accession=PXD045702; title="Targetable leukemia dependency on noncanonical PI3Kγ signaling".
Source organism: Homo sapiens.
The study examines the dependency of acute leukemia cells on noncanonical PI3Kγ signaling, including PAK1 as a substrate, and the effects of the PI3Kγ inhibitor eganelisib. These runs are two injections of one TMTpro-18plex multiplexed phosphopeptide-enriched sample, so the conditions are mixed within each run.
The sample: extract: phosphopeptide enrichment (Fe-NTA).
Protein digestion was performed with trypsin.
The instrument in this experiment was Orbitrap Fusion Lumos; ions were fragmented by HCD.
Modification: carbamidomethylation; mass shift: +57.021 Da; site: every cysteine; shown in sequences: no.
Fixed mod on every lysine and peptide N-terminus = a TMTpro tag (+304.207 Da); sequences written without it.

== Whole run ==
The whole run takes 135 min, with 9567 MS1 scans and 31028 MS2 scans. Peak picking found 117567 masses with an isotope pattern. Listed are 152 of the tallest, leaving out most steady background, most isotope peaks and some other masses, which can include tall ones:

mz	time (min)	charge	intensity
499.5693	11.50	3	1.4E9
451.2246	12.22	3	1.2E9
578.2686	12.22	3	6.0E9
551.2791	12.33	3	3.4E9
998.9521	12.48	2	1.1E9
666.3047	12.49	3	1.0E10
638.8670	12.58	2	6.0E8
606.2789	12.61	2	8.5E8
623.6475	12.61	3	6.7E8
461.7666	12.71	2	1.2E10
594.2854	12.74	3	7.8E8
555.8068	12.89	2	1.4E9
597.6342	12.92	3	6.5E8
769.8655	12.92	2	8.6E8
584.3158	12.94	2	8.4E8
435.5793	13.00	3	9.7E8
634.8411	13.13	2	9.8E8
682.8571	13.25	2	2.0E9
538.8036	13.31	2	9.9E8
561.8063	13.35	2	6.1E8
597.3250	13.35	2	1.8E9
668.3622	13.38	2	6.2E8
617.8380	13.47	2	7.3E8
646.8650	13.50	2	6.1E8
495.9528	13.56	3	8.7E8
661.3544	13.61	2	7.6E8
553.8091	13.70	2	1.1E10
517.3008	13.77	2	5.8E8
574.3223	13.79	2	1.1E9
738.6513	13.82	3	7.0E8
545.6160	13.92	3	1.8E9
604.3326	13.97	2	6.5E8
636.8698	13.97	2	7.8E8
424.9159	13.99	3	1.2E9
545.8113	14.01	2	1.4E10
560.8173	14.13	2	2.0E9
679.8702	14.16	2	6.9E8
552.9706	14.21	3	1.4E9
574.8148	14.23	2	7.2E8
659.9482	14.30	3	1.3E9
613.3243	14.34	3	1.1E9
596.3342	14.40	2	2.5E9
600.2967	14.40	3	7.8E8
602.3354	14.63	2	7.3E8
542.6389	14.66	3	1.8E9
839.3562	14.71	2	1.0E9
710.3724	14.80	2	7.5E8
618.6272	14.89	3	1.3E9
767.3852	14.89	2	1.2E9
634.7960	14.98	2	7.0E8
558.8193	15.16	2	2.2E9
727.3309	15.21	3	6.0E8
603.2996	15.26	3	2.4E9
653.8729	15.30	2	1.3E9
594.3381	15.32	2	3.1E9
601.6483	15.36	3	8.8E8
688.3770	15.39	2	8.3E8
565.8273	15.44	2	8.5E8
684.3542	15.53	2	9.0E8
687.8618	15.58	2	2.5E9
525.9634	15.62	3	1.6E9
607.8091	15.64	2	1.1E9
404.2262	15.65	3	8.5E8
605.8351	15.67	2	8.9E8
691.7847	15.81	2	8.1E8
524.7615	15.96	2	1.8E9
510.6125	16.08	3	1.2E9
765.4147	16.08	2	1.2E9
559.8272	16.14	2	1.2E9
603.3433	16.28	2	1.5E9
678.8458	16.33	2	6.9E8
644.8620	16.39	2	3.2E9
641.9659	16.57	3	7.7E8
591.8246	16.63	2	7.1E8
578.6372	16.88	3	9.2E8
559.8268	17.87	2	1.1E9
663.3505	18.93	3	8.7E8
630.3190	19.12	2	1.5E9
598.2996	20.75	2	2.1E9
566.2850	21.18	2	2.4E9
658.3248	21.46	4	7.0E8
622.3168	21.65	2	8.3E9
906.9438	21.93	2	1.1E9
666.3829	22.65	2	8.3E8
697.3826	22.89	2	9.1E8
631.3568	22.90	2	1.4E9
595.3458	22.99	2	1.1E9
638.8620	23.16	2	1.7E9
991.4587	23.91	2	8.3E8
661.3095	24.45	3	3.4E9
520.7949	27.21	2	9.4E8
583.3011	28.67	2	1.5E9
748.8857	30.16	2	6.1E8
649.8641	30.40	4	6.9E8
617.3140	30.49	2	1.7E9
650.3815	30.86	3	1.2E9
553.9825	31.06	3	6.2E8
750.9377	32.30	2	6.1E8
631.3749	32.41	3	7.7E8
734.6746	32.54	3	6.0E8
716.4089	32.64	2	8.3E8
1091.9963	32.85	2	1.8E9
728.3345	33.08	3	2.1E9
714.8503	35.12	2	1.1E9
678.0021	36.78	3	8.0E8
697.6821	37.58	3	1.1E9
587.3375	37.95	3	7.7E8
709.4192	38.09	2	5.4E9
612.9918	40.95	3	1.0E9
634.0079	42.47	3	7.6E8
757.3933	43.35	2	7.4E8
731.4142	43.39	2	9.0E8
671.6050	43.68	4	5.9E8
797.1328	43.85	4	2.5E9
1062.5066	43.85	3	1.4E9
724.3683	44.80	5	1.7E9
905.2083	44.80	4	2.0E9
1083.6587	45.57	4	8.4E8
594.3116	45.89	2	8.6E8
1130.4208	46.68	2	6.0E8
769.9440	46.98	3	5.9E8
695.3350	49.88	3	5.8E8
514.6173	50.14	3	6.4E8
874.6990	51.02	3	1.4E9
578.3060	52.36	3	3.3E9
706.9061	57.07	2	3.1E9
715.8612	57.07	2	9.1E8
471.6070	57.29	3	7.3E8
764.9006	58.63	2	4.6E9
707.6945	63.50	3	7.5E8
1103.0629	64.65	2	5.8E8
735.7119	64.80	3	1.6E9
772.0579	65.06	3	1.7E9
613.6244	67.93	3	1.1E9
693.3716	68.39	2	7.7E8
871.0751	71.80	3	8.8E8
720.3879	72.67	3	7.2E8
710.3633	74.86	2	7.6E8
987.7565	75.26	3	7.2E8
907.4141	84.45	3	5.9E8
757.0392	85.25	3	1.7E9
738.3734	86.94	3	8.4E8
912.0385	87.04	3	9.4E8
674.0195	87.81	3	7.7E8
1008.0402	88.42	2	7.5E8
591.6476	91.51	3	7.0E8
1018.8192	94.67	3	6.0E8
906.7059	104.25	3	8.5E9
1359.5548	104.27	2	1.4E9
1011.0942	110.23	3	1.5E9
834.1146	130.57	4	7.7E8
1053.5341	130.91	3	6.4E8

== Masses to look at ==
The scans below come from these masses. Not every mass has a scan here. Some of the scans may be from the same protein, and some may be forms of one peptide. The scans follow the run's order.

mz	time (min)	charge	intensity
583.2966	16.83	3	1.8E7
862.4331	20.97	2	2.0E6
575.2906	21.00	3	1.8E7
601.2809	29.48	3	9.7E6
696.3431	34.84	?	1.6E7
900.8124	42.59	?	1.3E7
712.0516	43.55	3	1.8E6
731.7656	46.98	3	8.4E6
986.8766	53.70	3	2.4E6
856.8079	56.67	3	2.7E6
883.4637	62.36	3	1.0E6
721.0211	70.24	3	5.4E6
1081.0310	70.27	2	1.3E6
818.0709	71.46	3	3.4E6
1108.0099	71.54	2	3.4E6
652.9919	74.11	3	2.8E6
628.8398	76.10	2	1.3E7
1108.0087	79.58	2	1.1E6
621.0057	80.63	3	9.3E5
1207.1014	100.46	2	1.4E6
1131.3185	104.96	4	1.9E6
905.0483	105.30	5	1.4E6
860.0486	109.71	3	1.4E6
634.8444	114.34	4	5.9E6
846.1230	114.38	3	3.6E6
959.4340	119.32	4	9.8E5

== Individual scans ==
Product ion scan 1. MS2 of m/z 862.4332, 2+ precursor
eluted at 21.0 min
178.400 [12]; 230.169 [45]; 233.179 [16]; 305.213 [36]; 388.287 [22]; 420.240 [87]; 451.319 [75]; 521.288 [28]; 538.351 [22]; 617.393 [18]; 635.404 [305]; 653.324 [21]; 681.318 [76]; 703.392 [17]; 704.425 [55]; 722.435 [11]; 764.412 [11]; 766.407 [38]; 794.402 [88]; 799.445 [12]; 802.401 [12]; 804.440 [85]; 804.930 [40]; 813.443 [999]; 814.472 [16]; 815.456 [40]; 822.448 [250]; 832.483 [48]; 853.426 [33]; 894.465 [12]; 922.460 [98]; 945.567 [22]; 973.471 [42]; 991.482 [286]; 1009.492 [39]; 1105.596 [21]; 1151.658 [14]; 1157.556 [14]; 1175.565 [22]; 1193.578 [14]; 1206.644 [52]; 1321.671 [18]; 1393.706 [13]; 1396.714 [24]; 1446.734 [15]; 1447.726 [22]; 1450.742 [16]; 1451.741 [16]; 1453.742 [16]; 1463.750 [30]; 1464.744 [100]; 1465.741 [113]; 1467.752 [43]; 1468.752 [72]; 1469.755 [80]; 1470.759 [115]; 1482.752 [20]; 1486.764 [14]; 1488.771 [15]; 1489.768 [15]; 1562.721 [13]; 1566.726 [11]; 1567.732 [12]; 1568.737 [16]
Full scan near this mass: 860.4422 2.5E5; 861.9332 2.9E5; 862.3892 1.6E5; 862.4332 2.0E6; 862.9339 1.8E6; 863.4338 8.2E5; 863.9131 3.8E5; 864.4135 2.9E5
Fragment assignments: 305.213 -> whole tag, 420.240 -> b1+, 451.319 -> y1+, 521.288 -> b2+, 538.351 -> y2+, 617.393 -> y3-H2O+, 635.404 -> y3+, 653.324 -> a3+, 681.318 -> b3+, 704.425 -> y4-H3PO4+, 766.407 -> a4+, 794.402 -> b4+, 802.401 -> y4+, 813.443 -> prec-H3PO4++, 832.483 -> y5-H3PO4+, 853.426 -> prec-H2O++, 894.465 -> a5+, 922.460 -> b5+, 945.567 -> y6-H3PO4+, 991.482 -> b6-H3PO4+, 1105.596 -> y7-H3PO4+, 1175.565 -> b8-H3PO4+, 1206.644 -> y8-H3PO4+
Candidates:
* DTCIQS(+79.97)PSK [0.99]

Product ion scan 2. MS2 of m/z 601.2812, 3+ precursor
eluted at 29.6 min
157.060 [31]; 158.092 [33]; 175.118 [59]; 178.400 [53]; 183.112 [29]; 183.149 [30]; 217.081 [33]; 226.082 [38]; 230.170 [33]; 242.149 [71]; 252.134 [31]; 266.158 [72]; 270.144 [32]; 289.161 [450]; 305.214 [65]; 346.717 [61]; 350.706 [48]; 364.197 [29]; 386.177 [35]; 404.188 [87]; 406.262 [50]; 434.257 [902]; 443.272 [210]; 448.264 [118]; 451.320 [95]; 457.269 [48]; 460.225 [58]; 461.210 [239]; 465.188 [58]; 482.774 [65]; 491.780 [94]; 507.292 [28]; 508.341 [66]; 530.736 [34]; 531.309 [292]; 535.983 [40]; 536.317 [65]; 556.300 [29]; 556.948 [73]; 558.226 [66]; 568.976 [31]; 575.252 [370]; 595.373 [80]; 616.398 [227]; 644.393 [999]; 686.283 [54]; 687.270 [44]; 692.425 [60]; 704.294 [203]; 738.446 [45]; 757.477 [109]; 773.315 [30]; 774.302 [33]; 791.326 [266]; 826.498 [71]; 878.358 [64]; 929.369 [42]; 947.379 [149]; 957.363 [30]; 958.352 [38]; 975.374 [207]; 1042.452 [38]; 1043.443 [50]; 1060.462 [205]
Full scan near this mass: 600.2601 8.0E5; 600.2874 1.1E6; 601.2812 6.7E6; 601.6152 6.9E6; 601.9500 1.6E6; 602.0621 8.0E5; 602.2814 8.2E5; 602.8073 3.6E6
Fragment assignments: 158.092 -> y1-NH3+, 175.118 -> y1+, 217.081 -> int. SE, 289.161 -> y3+, 305.214 -> whole tag, 386.177 -> y4-H2O+, 404.188 -> y4+, 406.262 -> a1+, 434.257 -> b1+, 461.210 -> y5+, 530.736 -> y11-H3PO4++, 531.309 -> b2+, 558.226 -> y6-NH3+, 575.252 -> y6+, 616.398 -> a3+, 644.393 -> b3+, 686.283 -> y7-H2O+, 687.270 -> y7-NH3+, 704.294 -> y7+, 757.477 -> b4+, 773.315 -> y8-H2O+, 774.302 -> y8-NH3+, 791.326 -> y8+, 826.498 -> b5-H3PO4+, 878.358 -> y9+, 947.379 -> y10-H3PO4+, 1060.462 -> y11-H3PO4+
Candidates:
* EPLLS(+79.97)SSENGN(+0.98)GGR [0.70]
* other [0.30]

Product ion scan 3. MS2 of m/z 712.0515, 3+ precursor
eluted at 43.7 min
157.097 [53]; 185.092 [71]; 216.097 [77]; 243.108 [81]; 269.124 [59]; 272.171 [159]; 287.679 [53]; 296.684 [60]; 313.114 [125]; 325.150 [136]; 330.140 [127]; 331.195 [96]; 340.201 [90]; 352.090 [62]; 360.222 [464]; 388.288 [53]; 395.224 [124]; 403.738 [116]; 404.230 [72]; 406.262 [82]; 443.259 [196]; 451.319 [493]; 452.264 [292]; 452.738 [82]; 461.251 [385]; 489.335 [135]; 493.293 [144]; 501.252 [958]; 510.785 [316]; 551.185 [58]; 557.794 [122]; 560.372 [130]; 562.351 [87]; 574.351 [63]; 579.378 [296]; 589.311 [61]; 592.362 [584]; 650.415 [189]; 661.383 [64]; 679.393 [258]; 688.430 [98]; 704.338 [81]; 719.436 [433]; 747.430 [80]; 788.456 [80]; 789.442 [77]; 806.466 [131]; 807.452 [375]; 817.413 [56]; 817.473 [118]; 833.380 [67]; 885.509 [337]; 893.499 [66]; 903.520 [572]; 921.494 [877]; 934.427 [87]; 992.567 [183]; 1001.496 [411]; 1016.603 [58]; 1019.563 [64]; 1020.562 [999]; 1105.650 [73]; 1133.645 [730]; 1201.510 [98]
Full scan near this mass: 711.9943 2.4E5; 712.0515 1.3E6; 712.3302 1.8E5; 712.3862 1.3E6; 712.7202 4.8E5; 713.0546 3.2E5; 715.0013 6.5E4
Fragment assignments: 157.097 -> int. PS-CO, 185.092 -> int. PS, 216.097 -> int. SQ, 243.108 -> int. QN, 330.140 -> int. SQN, 352.090 -> int. PSS(+79.97), 360.222 -> y4-H3PO4++, 403.738 -> y5-H3PO4++, 406.262 -> b1+, 451.319 -> y1+, 452.264 -> y6-H3PO4++, 493.293 -> b2+, 501.252 -> y6++, 551.185 -> int. PSS(+79.97)AQ, 557.794 -> y7++, 562.351 -> y2-NH3+, 574.351 -> b3-H2O+, 579.378 -> y2+, 592.362 -> b3+, 650.415 -> y3+, 661.383 -> b4-H2O+, 679.393 -> b4+, 719.436 -> y4-H3PO4+, 789.442 -> b5-H2O+, 806.466 -> y5-H3PO4+, 807.452 -> b5+, 817.413 -> y4+, 893.499 -> a6+, 903.520 -> y6-H3PO4+, 921.494 -> b6+, 992.567 -> a7+, 1001.496 -> y6+, 1016.603 -> y7-H3PO4+, 1020.562 -> b7+, 1105.650 -> a8+, 1133.645 -> b8+
Candidates:
* TSVSQNVIPSS(+79.97)AQK [0.98]

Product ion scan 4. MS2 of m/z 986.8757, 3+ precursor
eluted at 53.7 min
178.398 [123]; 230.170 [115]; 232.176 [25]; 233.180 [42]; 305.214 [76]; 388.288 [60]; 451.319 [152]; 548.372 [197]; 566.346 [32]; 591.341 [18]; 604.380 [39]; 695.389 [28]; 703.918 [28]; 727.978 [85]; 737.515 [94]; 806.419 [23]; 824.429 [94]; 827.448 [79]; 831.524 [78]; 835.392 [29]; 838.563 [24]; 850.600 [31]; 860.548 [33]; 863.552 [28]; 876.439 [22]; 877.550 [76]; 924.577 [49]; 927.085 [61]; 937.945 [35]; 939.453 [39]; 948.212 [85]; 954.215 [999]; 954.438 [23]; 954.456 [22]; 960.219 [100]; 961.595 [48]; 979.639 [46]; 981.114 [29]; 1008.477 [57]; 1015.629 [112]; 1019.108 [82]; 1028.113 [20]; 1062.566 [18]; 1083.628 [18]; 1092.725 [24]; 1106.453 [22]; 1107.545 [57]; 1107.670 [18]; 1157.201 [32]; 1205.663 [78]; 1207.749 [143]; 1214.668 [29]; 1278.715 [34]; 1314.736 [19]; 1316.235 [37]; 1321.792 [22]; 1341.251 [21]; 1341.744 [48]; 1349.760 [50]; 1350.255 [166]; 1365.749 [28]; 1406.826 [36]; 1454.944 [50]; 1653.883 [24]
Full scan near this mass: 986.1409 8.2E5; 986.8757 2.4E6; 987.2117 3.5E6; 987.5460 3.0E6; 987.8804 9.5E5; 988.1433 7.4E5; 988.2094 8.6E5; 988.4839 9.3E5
Fragment assignments: 305.214 -> whole tag, 451.319 -> y1+, 566.346 -> y2+, 604.380 -> b5++, 695.389 -> y3+, 737.515 -> b1+, 806.419 -> y4-H2O+, 824.429 -> y4+, 827.448 -> y9-H3PO4++, 850.600 -> b2+, 876.439 -> y9++, 877.550 -> b7++, 927.085 -> b8++, 939.453 -> y5+, 954.215 -> prec-H3PO4+++, 961.595 -> b9-H3PO4++, 979.639 -> b3+, 1008.477 -> y6-H3PO4+, 1019.108 -> b10-H3PO4++, 1062.566 -> y13-H3PO4++, 1083.628 -> b11-H3PO4++, 1092.725 -> b4+, 1106.453 -> y6+, 1107.545 -> y7-H3PO4+, 1205.663 -> b13-H3PO4++, 1207.749 -> b5+, 1321.792 -> b6+, 1653.883 -> y9-H3PO4+
Candidates:
* KIEIDNKVS(+79.97)DEEDK [0.99]

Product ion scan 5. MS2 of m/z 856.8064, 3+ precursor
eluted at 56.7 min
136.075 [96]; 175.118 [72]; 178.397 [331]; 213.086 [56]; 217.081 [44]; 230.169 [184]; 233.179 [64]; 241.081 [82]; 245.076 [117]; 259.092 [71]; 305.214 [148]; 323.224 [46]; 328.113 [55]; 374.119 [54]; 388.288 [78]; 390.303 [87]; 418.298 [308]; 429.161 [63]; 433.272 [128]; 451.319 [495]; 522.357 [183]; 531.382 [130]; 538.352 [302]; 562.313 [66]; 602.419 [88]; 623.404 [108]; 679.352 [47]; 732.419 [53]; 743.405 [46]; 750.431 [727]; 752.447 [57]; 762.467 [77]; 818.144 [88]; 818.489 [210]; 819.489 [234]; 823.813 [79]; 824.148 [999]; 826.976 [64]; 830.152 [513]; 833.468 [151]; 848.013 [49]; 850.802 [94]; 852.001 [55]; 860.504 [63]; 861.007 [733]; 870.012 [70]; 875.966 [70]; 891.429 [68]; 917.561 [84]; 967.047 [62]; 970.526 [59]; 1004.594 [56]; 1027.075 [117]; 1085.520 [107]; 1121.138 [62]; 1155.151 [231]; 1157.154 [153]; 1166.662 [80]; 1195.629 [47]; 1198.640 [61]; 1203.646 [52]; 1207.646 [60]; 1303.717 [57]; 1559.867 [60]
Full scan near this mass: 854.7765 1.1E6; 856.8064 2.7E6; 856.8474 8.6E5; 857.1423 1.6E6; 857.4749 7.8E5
Fragment assignments: 213.086 -> int. PD, 217.081 -> int. TD, 305.214 -> whole tag, 390.303 -> a1+, 418.298 -> b1+, 451.319 -> y1+, 531.382 -> b2+, 538.352 -> y2+, 602.419 -> b3+, 732.419 -> y4-H2O+, 750.431 -> y4+, 762.467 -> b9++, 818.489 -> b5+, 819.489 -> b10++, 824.148 -> prec-H3PO4+++, 826.976 -> y10-H3PO4++, 833.468 -> y5-H3PO4+, 850.802 -> prec-H2O+++, 861.007 -> b11-H3PO4++, 875.966 -> y10++, 917.561 -> b6+, 967.047 -> b13-H3PO4++, 970.526 -> y13-H3PO4++, 1004.594 -> b7+, 1027.075 -> y14-H3PO4++
Candidates:
* ILATDVSSKNT(+79.97)PDSK [0.99]

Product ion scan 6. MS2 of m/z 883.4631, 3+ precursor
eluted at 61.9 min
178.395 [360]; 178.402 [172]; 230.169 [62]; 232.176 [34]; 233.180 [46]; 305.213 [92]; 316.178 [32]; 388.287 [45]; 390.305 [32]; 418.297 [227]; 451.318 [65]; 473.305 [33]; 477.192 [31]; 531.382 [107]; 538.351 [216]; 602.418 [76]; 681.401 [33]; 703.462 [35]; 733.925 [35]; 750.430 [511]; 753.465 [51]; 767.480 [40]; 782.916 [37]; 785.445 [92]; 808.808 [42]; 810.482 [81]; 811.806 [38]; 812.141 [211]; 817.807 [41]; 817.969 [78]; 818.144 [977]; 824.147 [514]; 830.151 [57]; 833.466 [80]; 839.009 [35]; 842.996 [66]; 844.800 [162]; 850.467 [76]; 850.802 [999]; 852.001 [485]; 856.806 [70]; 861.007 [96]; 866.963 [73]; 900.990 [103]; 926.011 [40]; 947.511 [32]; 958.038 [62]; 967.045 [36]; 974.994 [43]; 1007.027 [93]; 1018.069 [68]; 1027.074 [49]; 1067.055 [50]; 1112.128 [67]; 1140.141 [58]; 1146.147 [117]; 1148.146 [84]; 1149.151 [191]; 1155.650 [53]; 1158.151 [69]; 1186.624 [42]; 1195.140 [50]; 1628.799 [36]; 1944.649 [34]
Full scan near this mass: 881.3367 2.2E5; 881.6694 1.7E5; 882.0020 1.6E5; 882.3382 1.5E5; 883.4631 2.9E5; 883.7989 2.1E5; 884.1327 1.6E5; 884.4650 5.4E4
Relative to scan 5, the neutral mass is about 79.97 Da heavier. The peaks in common include that scan's b1+, b2+, b3+, y1+, y2+ and y4+.
Fragment assignments: 305.213 -> whole tag, 390.305 -> a1+, 418.297 -> b1+, 451.318 -> y1+, 531.382 -> b2+, 538.351 -> y2+, 602.418 -> b3+, 703.462 -> b4+, 733.925 -> y8-H3PO4++, 750.430 -> y4+, 753.465 -> b9-H3PO4++, 782.916 -> y8++, 810.482 -> b10-H3PO4++, 833.466 -> y5-H3PO4+, 850.467 -> b10-H2O++, 850.802 -> prec-H3PO4+++, 866.963 -> y10-H3PO4++, 900.990 -> b11-H3PO4++, 947.511 -> y6-H3PO4+, 974.994 -> y12-H3PO4++, 1007.027 -> b13-H3PO4++, 1067.055 -> y14-H3PO4++
Candidates:
* ILATDVS(+79.97)SKNT(+79.97)PDSK [0.95]

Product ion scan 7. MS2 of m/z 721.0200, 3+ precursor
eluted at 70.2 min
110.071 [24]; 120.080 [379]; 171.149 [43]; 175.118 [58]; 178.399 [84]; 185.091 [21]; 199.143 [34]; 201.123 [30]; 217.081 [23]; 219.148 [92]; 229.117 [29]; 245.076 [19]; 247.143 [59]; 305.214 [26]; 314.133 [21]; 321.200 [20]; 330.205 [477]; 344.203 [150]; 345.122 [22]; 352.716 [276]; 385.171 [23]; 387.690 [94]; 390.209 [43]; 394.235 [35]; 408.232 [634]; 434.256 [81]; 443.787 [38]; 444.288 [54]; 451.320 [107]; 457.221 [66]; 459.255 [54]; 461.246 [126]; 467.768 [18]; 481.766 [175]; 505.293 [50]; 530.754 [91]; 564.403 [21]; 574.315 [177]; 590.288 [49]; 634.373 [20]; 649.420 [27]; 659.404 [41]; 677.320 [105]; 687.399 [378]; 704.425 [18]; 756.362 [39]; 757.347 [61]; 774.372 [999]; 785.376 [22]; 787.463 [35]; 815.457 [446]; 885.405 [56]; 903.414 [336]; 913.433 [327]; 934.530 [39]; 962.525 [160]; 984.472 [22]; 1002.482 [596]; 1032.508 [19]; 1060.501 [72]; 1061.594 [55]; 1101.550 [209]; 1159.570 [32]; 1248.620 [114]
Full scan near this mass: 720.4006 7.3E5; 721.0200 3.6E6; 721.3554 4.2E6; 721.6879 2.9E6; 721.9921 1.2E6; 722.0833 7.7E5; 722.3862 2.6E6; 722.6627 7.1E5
Fragment assignments: 120.080 -> F immonium, 171.149 -> int. VV-CO, 175.118 -> y1+, 185.091 -> int. PS, 199.143 -> int. VV, 201.123 -> int. VE-CO, 217.081 -> int. SE, 219.148 -> int. FV-CO, 229.117 -> int. VE, 247.143 -> int. FV, 305.214 -> whole tag, 314.133 -> int. EPS, 385.171 -> int. PSEA, 387.690 -> y7++, 390.209 -> y3+, 434.256 -> b1+, 461.246 -> y4+, 505.293 -> b2+, 574.315 -> b3-H3PO4+, 590.288 -> y5+, 677.320 -> y6+, 687.399 -> b4-H3PO4+, 756.362 -> y7-H2O+, 757.347 -> y7-NH3+, 774.372 -> y7+, 785.376 -> b4+, 815.457 -> b5-H3PO4+, 885.405 -> y8-H2O+, 903.414 -> y8+, 913.433 -> b5+, 962.525 -> b6-H3PO4+, 984.472 -> y9-H2O+, 1002.482 -> y9+, 1032.508 -> a6+, 1060.501 -> b6+, 1061.594 -> b7-H3PO4+, 1101.550 -> y10+, 1159.570 -> b7+, 1248.620 -> y11+
Candidates:
* EAS(+79.97)LQFVVEPSEATNR [0.99]

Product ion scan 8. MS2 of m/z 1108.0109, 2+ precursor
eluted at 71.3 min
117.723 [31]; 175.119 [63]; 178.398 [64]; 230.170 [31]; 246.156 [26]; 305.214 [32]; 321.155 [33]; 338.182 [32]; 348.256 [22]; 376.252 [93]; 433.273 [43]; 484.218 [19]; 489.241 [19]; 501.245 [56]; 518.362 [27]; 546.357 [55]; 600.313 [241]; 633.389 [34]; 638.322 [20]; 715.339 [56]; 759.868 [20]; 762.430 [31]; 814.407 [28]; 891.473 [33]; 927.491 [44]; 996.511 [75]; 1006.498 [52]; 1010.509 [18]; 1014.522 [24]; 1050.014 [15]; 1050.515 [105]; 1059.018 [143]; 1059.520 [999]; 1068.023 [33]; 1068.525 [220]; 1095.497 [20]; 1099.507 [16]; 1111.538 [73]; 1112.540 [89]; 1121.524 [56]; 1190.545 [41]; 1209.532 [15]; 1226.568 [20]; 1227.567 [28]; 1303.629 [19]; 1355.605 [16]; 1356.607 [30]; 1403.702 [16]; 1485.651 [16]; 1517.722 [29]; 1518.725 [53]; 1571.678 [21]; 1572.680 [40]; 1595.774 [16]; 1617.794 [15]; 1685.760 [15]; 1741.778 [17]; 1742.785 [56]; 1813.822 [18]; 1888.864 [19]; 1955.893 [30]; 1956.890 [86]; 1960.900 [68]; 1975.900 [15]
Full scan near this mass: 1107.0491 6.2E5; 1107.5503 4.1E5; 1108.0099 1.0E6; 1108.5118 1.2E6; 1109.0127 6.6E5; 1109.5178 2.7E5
Fragment assignments: 175.119 -> y1+, 305.214 -> whole tag, 321.155 -> y2-NH3+, 338.182 -> y2+, 348.256 -> a1+, 376.252 -> b1+, 433.273 -> b2+, 484.218 -> y3-NH3+, 501.245 -> y3+, 518.362 -> a3+, 546.357 -> b3+, 600.313 -> y4+, 633.389 -> b4+, 715.339 -> y5+, 762.430 -> b5+, 814.407 -> y6+, 891.473 -> b6+, 927.491 -> y7+, 996.511 -> y8-H3PO4+, 1006.498 -> b7+, 1059.018 -> prec-H3PO4++, 1111.538 -> y9-H3PO4+, 1112.540 -> y9-H3PO4+ isotope, 1121.524 -> b8+, 1190.545 -> b9-H3PO4+, 1226.568 -> y10-H3PO4+, 1227.567 -> y10-H3PO4+ isotope, 1303.629 -> b10-H3PO4+, 1355.605 -> y11-H3PO4+, 1517.722 -> b12-H3PO4+, 1571.678 -> y13-H3PO4+, 1572.680 -> y13-H3PO4+ isotope, 1741.778 -> y15-H3PO4+
Candidates:
* AGLSEEDDS(+79.97)LVDVYYR [0.99]

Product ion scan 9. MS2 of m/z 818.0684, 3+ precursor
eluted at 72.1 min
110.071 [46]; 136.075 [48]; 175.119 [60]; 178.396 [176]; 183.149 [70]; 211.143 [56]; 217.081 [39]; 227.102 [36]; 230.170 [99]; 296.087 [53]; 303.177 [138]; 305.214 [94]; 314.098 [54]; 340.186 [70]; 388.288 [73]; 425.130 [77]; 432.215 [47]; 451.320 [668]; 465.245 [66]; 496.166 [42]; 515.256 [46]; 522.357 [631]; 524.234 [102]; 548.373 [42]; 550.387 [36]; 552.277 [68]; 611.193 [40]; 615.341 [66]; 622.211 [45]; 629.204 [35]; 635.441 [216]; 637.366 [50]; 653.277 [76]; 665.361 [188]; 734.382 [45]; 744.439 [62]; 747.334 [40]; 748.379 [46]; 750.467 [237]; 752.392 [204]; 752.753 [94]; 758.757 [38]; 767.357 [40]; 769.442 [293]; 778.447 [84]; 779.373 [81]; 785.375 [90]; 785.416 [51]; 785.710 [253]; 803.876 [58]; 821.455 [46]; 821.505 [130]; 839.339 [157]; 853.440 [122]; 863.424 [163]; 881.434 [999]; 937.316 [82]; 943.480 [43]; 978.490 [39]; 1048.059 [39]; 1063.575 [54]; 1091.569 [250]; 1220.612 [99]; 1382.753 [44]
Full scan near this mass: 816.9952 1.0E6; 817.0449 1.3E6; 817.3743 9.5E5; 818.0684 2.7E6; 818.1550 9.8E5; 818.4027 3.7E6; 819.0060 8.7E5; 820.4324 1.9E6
Fragment assignments: 183.149 -> int. PL-CO, 211.143 -> int. PL, 217.081 -> int. SE, 227.102 -> int. EP, 305.214 -> whole tag, 340.186 -> int. EPL, 451.320 -> y1+, 465.245 -> b1+, 522.357 -> y2+, 552.277 -> b2+, 622.211 -> int. PLES(+79.97)D, 635.441 -> y3+, 637.366 -> a3+, 665.361 -> b3+, 734.382 -> b4-H2O+, 750.467 -> y4+, 752.392 -> b4+, 821.505 -> y5+, 853.440 -> a5+, 863.424 -> b5-H2O+, 881.434 -> b5+, 978.490 -> b6+, 1063.575 -> a7+, 1091.569 -> b7+, 1220.612 -> b8+
Candidates:
* CSLSEPLES(+79.97)DEADLAK [0.99]

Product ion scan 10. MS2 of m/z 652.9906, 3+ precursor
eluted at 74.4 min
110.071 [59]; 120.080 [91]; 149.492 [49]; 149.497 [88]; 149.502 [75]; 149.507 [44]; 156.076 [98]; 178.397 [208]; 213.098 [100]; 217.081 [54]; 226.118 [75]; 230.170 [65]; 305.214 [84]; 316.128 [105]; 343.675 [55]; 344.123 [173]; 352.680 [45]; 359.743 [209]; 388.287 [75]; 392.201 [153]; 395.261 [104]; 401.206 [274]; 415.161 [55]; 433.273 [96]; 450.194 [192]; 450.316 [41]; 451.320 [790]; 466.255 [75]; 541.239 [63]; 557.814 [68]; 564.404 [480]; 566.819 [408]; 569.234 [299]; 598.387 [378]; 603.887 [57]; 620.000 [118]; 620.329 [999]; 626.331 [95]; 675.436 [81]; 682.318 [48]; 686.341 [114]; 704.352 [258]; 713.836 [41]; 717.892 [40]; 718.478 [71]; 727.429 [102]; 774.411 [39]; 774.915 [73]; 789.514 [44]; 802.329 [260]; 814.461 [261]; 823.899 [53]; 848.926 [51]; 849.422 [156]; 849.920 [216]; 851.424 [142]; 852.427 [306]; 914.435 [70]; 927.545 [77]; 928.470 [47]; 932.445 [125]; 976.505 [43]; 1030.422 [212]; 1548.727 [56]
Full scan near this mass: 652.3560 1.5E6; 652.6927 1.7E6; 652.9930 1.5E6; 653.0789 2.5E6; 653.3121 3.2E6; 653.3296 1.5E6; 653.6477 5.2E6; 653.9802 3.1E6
Fragment assignments: 120.080 -> F immonium, 305.214 -> whole tag, 433.273 -> b1+, 451.320 -> y1+, 598.387 -> y2+, 620.329 -> prec-H3PO4+++, 704.352 -> b4-H3PO4+, 727.429 -> y3+, 802.329 -> b4+, 814.461 -> y4+, 927.545 -> y5+, 932.445 -> b6-H3PO4+, 1030.422 -> b6+
Candidates:
* QS(+79.97)SDPMLSEFK [0.55]
* QSS(+79.97)DPMLSEFK [0.45]
Positional isomers that this scan does not fully resolve.

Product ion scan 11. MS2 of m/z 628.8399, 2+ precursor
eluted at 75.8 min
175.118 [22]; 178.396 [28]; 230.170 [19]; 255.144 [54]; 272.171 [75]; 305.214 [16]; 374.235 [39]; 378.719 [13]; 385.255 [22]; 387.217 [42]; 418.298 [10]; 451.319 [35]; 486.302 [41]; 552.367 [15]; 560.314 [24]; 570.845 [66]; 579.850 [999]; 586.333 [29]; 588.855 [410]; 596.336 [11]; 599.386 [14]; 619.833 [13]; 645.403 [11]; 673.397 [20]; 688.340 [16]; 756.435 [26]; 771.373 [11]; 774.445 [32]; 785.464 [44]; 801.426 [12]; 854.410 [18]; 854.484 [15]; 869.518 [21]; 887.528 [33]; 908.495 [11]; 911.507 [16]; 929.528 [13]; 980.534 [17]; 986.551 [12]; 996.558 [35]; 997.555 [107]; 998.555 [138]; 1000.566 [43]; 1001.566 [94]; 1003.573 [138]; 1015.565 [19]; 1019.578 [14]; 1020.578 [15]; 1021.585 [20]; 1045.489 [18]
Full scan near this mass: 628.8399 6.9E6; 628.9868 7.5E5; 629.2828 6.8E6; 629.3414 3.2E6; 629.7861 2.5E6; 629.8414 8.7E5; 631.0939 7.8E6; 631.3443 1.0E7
Fragment assignments: 175.118 -> y1+, 255.144 -> y2-NH3+, 272.171 -> y2+, 305.214 -> whole tag, 385.255 -> y3+, 486.302 -> y4+, 560.314 -> b2-H3PO4+, 579.850 -> prec-H3PO4++, 599.386 -> y5+, 619.833 -> prec-H2O++, 673.397 -> b3-H3PO4+, 771.373 -> b3+, 774.445 -> b4-H3PO4+, 785.464 -> y6+, 854.410 -> b4-H2O+, 887.528 -> b5-H3PO4+
Candidates:
* S(+79.97)WITIPR [0.99]

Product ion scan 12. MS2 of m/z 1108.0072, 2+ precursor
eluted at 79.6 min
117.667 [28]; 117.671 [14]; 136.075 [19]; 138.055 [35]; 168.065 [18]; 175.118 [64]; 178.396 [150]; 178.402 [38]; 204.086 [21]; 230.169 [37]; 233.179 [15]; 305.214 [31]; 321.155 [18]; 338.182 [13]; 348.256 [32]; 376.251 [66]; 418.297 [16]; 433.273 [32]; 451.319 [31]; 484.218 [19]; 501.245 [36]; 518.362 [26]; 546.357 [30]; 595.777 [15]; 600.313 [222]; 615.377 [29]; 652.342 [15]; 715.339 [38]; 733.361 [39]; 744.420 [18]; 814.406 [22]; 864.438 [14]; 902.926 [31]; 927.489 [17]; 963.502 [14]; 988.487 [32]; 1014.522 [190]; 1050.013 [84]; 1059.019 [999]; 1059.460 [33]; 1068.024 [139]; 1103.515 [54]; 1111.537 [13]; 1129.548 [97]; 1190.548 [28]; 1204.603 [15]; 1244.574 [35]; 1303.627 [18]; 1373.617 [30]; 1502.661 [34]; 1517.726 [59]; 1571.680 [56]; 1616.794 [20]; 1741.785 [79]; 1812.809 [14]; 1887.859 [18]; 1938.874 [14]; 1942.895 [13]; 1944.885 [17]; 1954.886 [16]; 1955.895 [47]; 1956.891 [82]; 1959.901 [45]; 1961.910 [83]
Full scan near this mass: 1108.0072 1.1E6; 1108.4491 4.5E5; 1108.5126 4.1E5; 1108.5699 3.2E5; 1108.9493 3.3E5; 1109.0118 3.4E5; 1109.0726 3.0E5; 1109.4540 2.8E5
Same precursor as scan 8, but 8 min later. A modification may sit on another residue here, which would move the fragments between the two sites. Shared peaks include scan 8's b3+, y1+, y2+, y3+, y4+, y5+, y6+ and y7+.
Fragment assignments: 136.075 -> Y immonium, 175.118 -> y1+, 305.214 -> whole tag, 321.155 -> y2-NH3+, 338.182 -> y2+, 348.256 -> a1+, 376.251 -> b1+, 433.273 -> b2+, 484.218 -> y3-NH3+, 501.245 -> y3+, 518.362 -> a3+, 546.357 -> b3+, 600.313 -> y4+, 615.377 -> b4-H3PO4+, 715.339 -> y5+, 744.420 -> b5-H3PO4+, 814.406 -> y6+, 927.489 -> y7+, 988.487 -> b7-H3PO4+, 1014.522 -> y8+, 1059.019 -> prec-H3PO4++, 1103.515 -> b8-H3PO4+, 1111.537 -> y9-H2O+, 1129.548 -> y9+, 1190.548 -> b9-H3PO4+, 1244.574 -> y10+, 1303.627 -> b10-H3PO4+, 1373.617 -> y11+, 1502.661 -> y12+, 1517.726 -> b12-H3PO4+, 1571.680 -> y13-H3PO4+, 1616.794 -> b13-H3PO4+, 1741.785 -> y15-H3PO4+
Candidates:
* AGLS(+79.97)EEDDSLVDVYYR [0.99]

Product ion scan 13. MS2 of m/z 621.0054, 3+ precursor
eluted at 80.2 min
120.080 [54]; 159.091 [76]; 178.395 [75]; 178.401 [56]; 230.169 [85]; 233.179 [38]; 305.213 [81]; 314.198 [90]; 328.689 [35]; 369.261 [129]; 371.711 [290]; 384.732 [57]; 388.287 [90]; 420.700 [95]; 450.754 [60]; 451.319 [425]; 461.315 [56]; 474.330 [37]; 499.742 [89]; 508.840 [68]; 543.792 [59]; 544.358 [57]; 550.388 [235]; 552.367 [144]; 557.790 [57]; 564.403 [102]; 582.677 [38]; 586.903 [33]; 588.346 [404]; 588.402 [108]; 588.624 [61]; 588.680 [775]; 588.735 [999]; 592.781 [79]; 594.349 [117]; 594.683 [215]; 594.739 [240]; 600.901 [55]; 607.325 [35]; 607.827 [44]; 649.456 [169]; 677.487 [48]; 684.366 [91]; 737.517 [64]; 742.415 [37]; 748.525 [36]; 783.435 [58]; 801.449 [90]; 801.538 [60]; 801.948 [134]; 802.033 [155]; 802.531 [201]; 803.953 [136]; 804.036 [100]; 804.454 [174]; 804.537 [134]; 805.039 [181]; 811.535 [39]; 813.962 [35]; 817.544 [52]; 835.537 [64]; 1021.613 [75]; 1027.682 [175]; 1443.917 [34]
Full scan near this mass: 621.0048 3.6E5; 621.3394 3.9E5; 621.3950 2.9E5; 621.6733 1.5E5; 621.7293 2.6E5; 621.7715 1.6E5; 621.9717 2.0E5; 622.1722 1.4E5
Fragment assignments: 159.091 -> W immonium, 305.213 -> whole tag, 314.198 -> b3-H3PO4++, 371.711 -> b4-H3PO4++, 420.700 -> b4++, 451.319 -> y1+, 461.315 -> b1+, 550.388 -> y2+, 557.790 -> b6-H3PO4++, 588.346 -> prec-H3PO4+++, 588.680 -> prec-H3PO4+++ isotope, 607.325 -> b7-H3PO4++, 607.827 -> b7-H3PO4++ isotope, 649.456 -> y3+, 742.415 -> b4-H3PO4+, 835.537 -> y4+, 1021.613 -> y5+
Candidates:
* RPS(+79.97)DWWVVK [0.99]

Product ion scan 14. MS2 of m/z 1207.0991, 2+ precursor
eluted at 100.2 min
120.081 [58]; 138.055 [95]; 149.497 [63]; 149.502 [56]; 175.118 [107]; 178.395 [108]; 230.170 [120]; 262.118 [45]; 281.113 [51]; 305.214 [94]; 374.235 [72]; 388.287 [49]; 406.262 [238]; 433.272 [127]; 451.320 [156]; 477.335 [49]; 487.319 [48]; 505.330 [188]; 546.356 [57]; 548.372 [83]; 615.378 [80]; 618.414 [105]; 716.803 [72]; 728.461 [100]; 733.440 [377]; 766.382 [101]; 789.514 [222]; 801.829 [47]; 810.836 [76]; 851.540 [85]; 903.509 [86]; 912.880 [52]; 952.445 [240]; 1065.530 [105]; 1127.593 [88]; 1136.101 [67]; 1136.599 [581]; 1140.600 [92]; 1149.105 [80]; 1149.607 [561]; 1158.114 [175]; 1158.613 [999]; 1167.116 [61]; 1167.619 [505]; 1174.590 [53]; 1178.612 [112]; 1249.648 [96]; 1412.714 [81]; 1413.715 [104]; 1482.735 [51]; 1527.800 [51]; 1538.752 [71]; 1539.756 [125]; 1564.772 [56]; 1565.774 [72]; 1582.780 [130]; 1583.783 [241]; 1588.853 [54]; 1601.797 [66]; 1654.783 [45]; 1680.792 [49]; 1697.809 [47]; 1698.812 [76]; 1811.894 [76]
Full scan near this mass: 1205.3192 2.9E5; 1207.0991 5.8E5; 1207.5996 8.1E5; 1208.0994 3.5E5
Fragment assignments: 175.118 -> y1+, 305.214 -> whole tag, 406.262 -> b1+, 477.335 -> a2+, 487.319 -> b2-H2O+, 505.330 -> b2+, 618.414 -> b3+, 733.440 -> b4+, 766.382 -> y6+, 903.509 -> b6-H3PO4+, 952.445 -> y8+, 1065.530 -> y9+, 1158.114 -> prec-H3PO4++, 1178.612 -> y10+, 1249.648 -> y11+, 1412.714 -> y12+, 1413.715 -> y12+ isotope, 1582.780 -> y14-H3PO4+, 1583.783 -> y14-H3PO4+ isotope, 1697.809 -> y15-H3PO4+, 1698.812 -> y15-H3PO4+ isotope
Candidates:
* TVLDTS(+79.97)YALIGETVNNYR [0.75]
* TVLDT(+79.97)SYALIGETVNNYR [0.25]
Positional isomers that this scan does not fully resolve.

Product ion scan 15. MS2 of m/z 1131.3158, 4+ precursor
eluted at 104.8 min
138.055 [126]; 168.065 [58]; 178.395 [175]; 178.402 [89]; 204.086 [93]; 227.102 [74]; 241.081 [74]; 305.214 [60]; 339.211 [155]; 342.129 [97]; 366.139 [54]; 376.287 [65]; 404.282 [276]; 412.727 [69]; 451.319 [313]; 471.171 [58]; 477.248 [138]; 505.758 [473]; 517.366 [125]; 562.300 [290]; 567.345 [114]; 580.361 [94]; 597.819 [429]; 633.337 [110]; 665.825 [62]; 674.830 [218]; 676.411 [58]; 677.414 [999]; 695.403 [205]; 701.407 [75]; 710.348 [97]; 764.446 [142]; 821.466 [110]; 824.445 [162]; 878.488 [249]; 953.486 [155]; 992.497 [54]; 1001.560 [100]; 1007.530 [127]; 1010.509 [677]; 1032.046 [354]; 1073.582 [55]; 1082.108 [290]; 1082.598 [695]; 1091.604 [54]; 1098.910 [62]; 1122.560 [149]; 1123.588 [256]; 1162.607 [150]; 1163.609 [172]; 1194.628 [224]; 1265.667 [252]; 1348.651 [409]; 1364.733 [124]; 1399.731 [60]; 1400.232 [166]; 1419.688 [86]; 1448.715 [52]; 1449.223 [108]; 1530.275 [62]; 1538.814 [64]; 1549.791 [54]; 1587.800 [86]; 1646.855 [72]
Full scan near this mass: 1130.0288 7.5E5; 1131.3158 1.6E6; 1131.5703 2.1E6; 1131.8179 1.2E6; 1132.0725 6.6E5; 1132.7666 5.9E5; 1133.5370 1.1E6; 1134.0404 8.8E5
Fragment assignments: 227.102 -> int. PE, 305.214 -> whole tag, 339.211 -> y3++, 342.129 -> int. PED, 376.287 -> a1+, 404.282 -> b1+, 451.319 -> y1+, 471.171 -> int. PEDE, 567.345 -> b2+, 580.361 -> y2+, 665.825 -> y10-H2O++, 674.830 -> y10++, 677.414 -> y3+, 695.403 -> b3+, 710.348 -> y11++, 764.446 -> y4+, 821.466 -> y5+, 824.445 -> b4+, 878.488 -> y6+, 953.486 -> b5+, 992.497 -> b6-H2O+, 1007.530 -> y7+, 1010.509 -> b6+, 1032.046 -> b16++, 1122.560 -> y8+, 1123.588 -> b7+, 1163.609 -> b19-H3PO4++, 1194.628 -> b8+, 1265.667 -> b9+, 1348.651 -> y10+, 1364.733 -> b10+, 1399.731 -> y25-H3PO4++, 1400.232 -> y25-H3PO4++ isotope, 1419.688 -> y11+, 1448.715 -> y25++, 1449.223 -> y25++ isotope, 1530.275 -> y27-H3PO4++
Candidates:
* VYQEEGLAAVCTPALRPPS(+79.97)PGPVLSQAPEDEGGSPEK picked at isotope +1 [0.75]
* VYQEEGLAAVCTPALRPPS(+79.97)PGPVLSQ(+0.98)APEDEGGSPEK [0.20]
A deamidated peptide is hard to tell from a heavier isotope of the unmodified one.

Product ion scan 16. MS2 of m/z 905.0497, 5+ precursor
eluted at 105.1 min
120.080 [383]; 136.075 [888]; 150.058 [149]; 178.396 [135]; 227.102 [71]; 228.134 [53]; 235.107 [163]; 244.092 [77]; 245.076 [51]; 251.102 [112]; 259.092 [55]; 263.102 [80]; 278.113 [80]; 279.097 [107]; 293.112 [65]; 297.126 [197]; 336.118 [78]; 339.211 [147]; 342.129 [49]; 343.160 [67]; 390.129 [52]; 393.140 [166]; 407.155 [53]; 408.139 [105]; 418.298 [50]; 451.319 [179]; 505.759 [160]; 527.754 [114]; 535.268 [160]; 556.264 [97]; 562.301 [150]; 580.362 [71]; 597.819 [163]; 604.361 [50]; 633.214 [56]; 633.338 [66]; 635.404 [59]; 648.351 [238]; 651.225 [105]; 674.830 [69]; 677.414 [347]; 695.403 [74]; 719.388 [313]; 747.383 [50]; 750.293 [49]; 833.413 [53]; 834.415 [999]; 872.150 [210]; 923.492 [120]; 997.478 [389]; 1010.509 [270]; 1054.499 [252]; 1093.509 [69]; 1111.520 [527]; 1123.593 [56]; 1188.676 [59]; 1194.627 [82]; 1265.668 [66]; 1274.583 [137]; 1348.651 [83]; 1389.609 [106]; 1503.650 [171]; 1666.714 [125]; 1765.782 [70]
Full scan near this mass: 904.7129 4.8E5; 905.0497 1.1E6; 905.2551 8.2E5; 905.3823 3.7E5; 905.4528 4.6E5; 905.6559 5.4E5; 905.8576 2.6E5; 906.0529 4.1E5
Fragment assignments: 136.075 -> Y immonium, 244.092 -> int. EGG, 339.211 -> y3++, 342.129 -> int. PED, 451.319 -> y1+, 580.362 -> y2+, 674.830 -> y10++, 677.414 -> y3+, 695.403 -> b3+, 1010.509 -> b6+, 1123.593 -> b7+, 1194.627 -> b8+, 1265.668 -> b9+, 1348.651 -> y10+
Candidates:
* VYQEEGLAAVCTPALRPPS(+79.97)PGPVLSQAPEDEGGSPEK [0.50]
* VYQEEGLAAVCT(+79.97)PALRPPSPGPVLSQAPEDEGGSPEK [0.25]
* VYQEEGLAAVCTPALRPPSPGPVLS(+79.97)QAPEDEGGSPEK [0.15]
Positional isomers that this scan does not fully resolve.
Another precursor seems to contribute: DDLADYGGYDGGYVQDYEDFM (3+, m/z 904.71): 150.058 -> y1+, 297.126 -> y2+, 535.268 -> b2+, 648.351 -> b3+, 719.388 -> b4+, 834.415 -> b5+, 997.478 -> b6+, 1054.499 -> b7+, 1111.520 -> b8+, 1274.583 -> b9+, 1389.609 -> b10+, 1503.650 -> b12+, 1666.714 -> b13+, 1765.782 -> b14+

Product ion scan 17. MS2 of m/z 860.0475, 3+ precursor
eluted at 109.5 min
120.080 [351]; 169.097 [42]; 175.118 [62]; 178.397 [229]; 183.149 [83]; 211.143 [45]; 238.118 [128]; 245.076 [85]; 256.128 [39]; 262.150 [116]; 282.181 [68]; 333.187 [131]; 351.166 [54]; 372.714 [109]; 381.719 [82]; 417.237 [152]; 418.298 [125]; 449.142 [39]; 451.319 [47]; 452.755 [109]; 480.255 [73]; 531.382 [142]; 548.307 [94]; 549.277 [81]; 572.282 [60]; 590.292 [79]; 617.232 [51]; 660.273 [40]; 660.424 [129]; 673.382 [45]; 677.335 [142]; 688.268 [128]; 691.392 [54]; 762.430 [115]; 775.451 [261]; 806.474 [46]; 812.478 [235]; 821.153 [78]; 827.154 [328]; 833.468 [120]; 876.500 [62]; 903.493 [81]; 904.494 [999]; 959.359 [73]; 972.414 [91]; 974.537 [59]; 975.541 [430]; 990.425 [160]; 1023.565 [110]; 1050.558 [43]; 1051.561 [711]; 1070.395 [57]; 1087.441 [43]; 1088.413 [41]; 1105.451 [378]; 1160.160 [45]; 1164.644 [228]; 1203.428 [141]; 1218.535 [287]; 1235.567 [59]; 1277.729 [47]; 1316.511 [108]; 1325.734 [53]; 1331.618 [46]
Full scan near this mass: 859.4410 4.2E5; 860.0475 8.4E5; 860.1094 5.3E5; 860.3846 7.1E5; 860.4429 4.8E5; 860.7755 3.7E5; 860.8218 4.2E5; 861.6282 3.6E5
Fragment assignments: 120.080 -> F immonium, 175.118 -> y1+, 245.076 -> int. ED, 262.150 -> y2+, 333.187 -> y3+, 418.298 -> b1+, 480.255 -> y4+, 531.382 -> b2+, 549.277 -> y5-H3PO4+, 660.424 -> b3+, 677.335 -> y6-H3PO4+, 775.451 -> b4+, 876.500 -> a5+, 904.494 -> b5+, 959.359 -> y8-H3PO4+, 1023.565 -> a6+, 1051.561 -> b6+, 1164.644 -> b7+, 1203.428 -> y10-H3PO4+, 1277.729 -> b8+, 1316.511 -> y11-H3PO4+
Candidates:
* LIEDEFIIDES(+79.97)DQS(+79.97)FASR [0.99]

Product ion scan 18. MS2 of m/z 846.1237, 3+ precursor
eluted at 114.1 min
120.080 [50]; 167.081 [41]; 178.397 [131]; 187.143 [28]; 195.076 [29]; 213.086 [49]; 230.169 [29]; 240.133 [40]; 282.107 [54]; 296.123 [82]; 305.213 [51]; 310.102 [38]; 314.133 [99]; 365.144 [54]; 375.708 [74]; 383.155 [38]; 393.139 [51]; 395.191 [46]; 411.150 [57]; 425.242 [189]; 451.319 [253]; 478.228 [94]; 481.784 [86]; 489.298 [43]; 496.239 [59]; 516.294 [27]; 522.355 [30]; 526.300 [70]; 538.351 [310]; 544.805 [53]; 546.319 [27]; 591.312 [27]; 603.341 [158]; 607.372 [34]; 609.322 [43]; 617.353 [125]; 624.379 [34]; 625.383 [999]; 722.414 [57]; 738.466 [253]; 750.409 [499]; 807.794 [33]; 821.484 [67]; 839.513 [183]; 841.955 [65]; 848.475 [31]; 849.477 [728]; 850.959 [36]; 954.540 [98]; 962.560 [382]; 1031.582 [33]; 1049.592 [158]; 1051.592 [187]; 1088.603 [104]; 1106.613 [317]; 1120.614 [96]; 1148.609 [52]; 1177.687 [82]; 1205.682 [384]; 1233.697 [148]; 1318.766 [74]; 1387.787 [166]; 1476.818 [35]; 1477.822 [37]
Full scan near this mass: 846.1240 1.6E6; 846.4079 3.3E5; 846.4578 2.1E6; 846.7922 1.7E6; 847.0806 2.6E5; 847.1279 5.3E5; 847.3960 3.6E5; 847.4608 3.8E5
Fragment assignments: 120.080 -> F immonium, 213.086 -> int. PD, 296.123 -> int. PDT-H2O, 305.213 -> whole tag, 314.133 -> int. PDT, 451.319 -> y1+, 489.298 -> b2+, 526.300 -> y7++, 538.351 -> y2+, 546.319 -> b3+, 603.341 -> b4+, 607.372 -> y3-H2O+, 617.353 -> y9-H3PO4++, 625.383 -> y3+, 722.414 -> a5+, 738.466 -> y4+, 750.409 -> b5+, 821.484 -> a6+, 839.513 -> y5+, 849.477 -> b6+, 954.540 -> y6+, 962.560 -> b7+, 1031.582 -> b8-H2O+, 1049.592 -> b8+, 1051.592 -> y7+, 1088.603 -> b9-H2O+, 1106.613 -> b9+, 1120.614 -> y8-H3PO4+, 1177.687 -> a10+, 1205.682 -> b10+, 1233.697 -> y9-H3PO4+, 1318.766 -> b11+, 1387.787 -> b12-H3PO4+, 1476.818 -> y12-H3PO4+, 1477.822 -> y12-H3PO4+ isotope
Candidates:
* PSGGFVISGVLS(+79.97)PDTISSK [0.99]

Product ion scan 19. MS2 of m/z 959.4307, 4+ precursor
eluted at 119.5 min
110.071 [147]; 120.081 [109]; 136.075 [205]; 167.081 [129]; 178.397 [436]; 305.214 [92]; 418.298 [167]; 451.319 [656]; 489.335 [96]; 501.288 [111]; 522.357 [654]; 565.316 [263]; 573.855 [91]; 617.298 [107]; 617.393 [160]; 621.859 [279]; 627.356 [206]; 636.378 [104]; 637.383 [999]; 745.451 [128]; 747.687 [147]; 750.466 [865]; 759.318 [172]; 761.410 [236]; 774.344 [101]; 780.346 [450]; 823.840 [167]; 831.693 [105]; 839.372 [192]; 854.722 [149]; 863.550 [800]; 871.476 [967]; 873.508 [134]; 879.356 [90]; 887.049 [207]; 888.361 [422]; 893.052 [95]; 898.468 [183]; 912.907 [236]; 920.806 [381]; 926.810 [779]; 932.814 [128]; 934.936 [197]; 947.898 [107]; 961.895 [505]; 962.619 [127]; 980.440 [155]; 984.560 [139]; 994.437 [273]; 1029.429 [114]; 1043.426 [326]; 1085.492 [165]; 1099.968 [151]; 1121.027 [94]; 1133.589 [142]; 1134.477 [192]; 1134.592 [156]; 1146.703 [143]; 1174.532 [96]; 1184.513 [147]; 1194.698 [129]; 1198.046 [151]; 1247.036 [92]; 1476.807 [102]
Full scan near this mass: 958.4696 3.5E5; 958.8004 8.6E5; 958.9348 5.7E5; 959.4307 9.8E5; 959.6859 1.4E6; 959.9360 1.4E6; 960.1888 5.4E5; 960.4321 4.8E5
Fragment assignments: 110.071 -> H immonium, 120.081 -> F immonium, 136.075 -> Y immonium, 305.214 -> whole tag, 451.319 -> y1+, 522.357 -> y2+, 573.855 -> y8++, 617.298 -> b8-H3PO4++, 637.383 -> y3+, 750.466 -> y4+, 759.318 -> b10++, 761.410 -> b4+, 823.840 -> b11++, 839.372 -> b12-H3PO4++, 863.550 -> y5+, 879.356 -> b12-H2O++, 888.361 -> b12++, 898.468 -> b5+, 912.907 -> b13-H3PO4++, 934.936 -> prec-H3PO4++++, 961.895 -> b13++, 962.619 -> y6+, 994.437 -> b14-H3PO4++, 1043.426 -> b14++, 1099.968 -> b15++, 1134.477 -> b16-H3PO4++, 1146.703 -> y8+, 1184.513 -> b7-H2O+
Candidates:
* NINDHHS(+79.97)EADEEFYLS(+79.97)VGS(+79.97)PSVLLDAK [0.95]

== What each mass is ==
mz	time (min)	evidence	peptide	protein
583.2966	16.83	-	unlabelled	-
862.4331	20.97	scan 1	DTCIQS(+79.97)PSK	CENPC
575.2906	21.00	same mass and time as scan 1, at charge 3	DTCIQS(+79.97)PSK	CENPC
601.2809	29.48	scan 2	EPLLS(+79.97)SSENGN(+0.98)GGR (uncertain)	ARHGEF1, if the peptide is right
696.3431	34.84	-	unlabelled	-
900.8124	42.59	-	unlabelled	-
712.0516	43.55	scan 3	TSVSQNVIPSS(+79.97)AQK	CENPC
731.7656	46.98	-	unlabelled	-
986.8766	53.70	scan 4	KIEIDNKVS(+79.97)DEEDK	CENPC
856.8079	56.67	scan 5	ILATDVSSKNT(+79.97)PDSK	CENPC
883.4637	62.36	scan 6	ILATDVS(+79.97)SKNT(+79.97)PDSK	CENPC
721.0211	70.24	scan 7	EAS(+79.97)LQFVVEPSEATNR	CENPC
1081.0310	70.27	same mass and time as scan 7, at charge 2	EAS(+79.97)LQFVVEPSEATNR	CENPC
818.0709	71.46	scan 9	CSLSEPLES(+79.97)DEADLAK	CENPC
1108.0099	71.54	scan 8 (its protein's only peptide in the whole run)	AGLSEEDDS(+79.97)LVDVYYR	PDCD11 (rests on one peptide)
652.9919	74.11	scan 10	QS(+79.97)SDPMLSEFK (site uncertain)	ARHGEF1
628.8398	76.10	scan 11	S(+79.97)WITIPR	CENPC
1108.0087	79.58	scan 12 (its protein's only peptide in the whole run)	AGLS(+79.97)EEDDSLVDVYYR	PDCD11 (rests on one peptide)
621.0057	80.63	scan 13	RPS(+79.97)DWWVVK	CENPC
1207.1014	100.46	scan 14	TVLDTS(+79.97)YALIGETVNNYR (site uncertain)	CENPC
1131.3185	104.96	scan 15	VYQEEGLAAVCTPALRPPS(+79.97)PGPVLSQAPEDEGGSPEK picked at isotope +1 (uncertain)	SCAP
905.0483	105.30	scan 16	VYQEEGLAAVCTPALRPPS(+79.97)PGPVLSQAPEDEGGSPEK (site uncertain)	SCAP
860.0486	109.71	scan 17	LIEDEFIIDES(+79.97)DQS(+79.97)FASR	CENPC
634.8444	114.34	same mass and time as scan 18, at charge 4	PSGGFVISGVLS(+79.97)PDTISSK	CENPC
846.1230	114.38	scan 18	PSGGFVISGVLS(+79.97)PDTISSK	CENPC
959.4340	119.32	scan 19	NINDHHS(+79.97)EADEEFYLS(+79.97)VGS(+79.97)PSVLLDAK	CENPC

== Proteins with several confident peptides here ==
- Scans 1, 3, 4, 5, 6, 7, 9, 11, 13, 14, 17, 18 and 19: 12 peptides of Centromere protein C (CENPC, Q03188). These scans cover residues 68-76, 94-109, 120-134, 140-180, 217-230, 298-322, 379-396, 526-534, 612-627 and 762-780 of its 943 residues.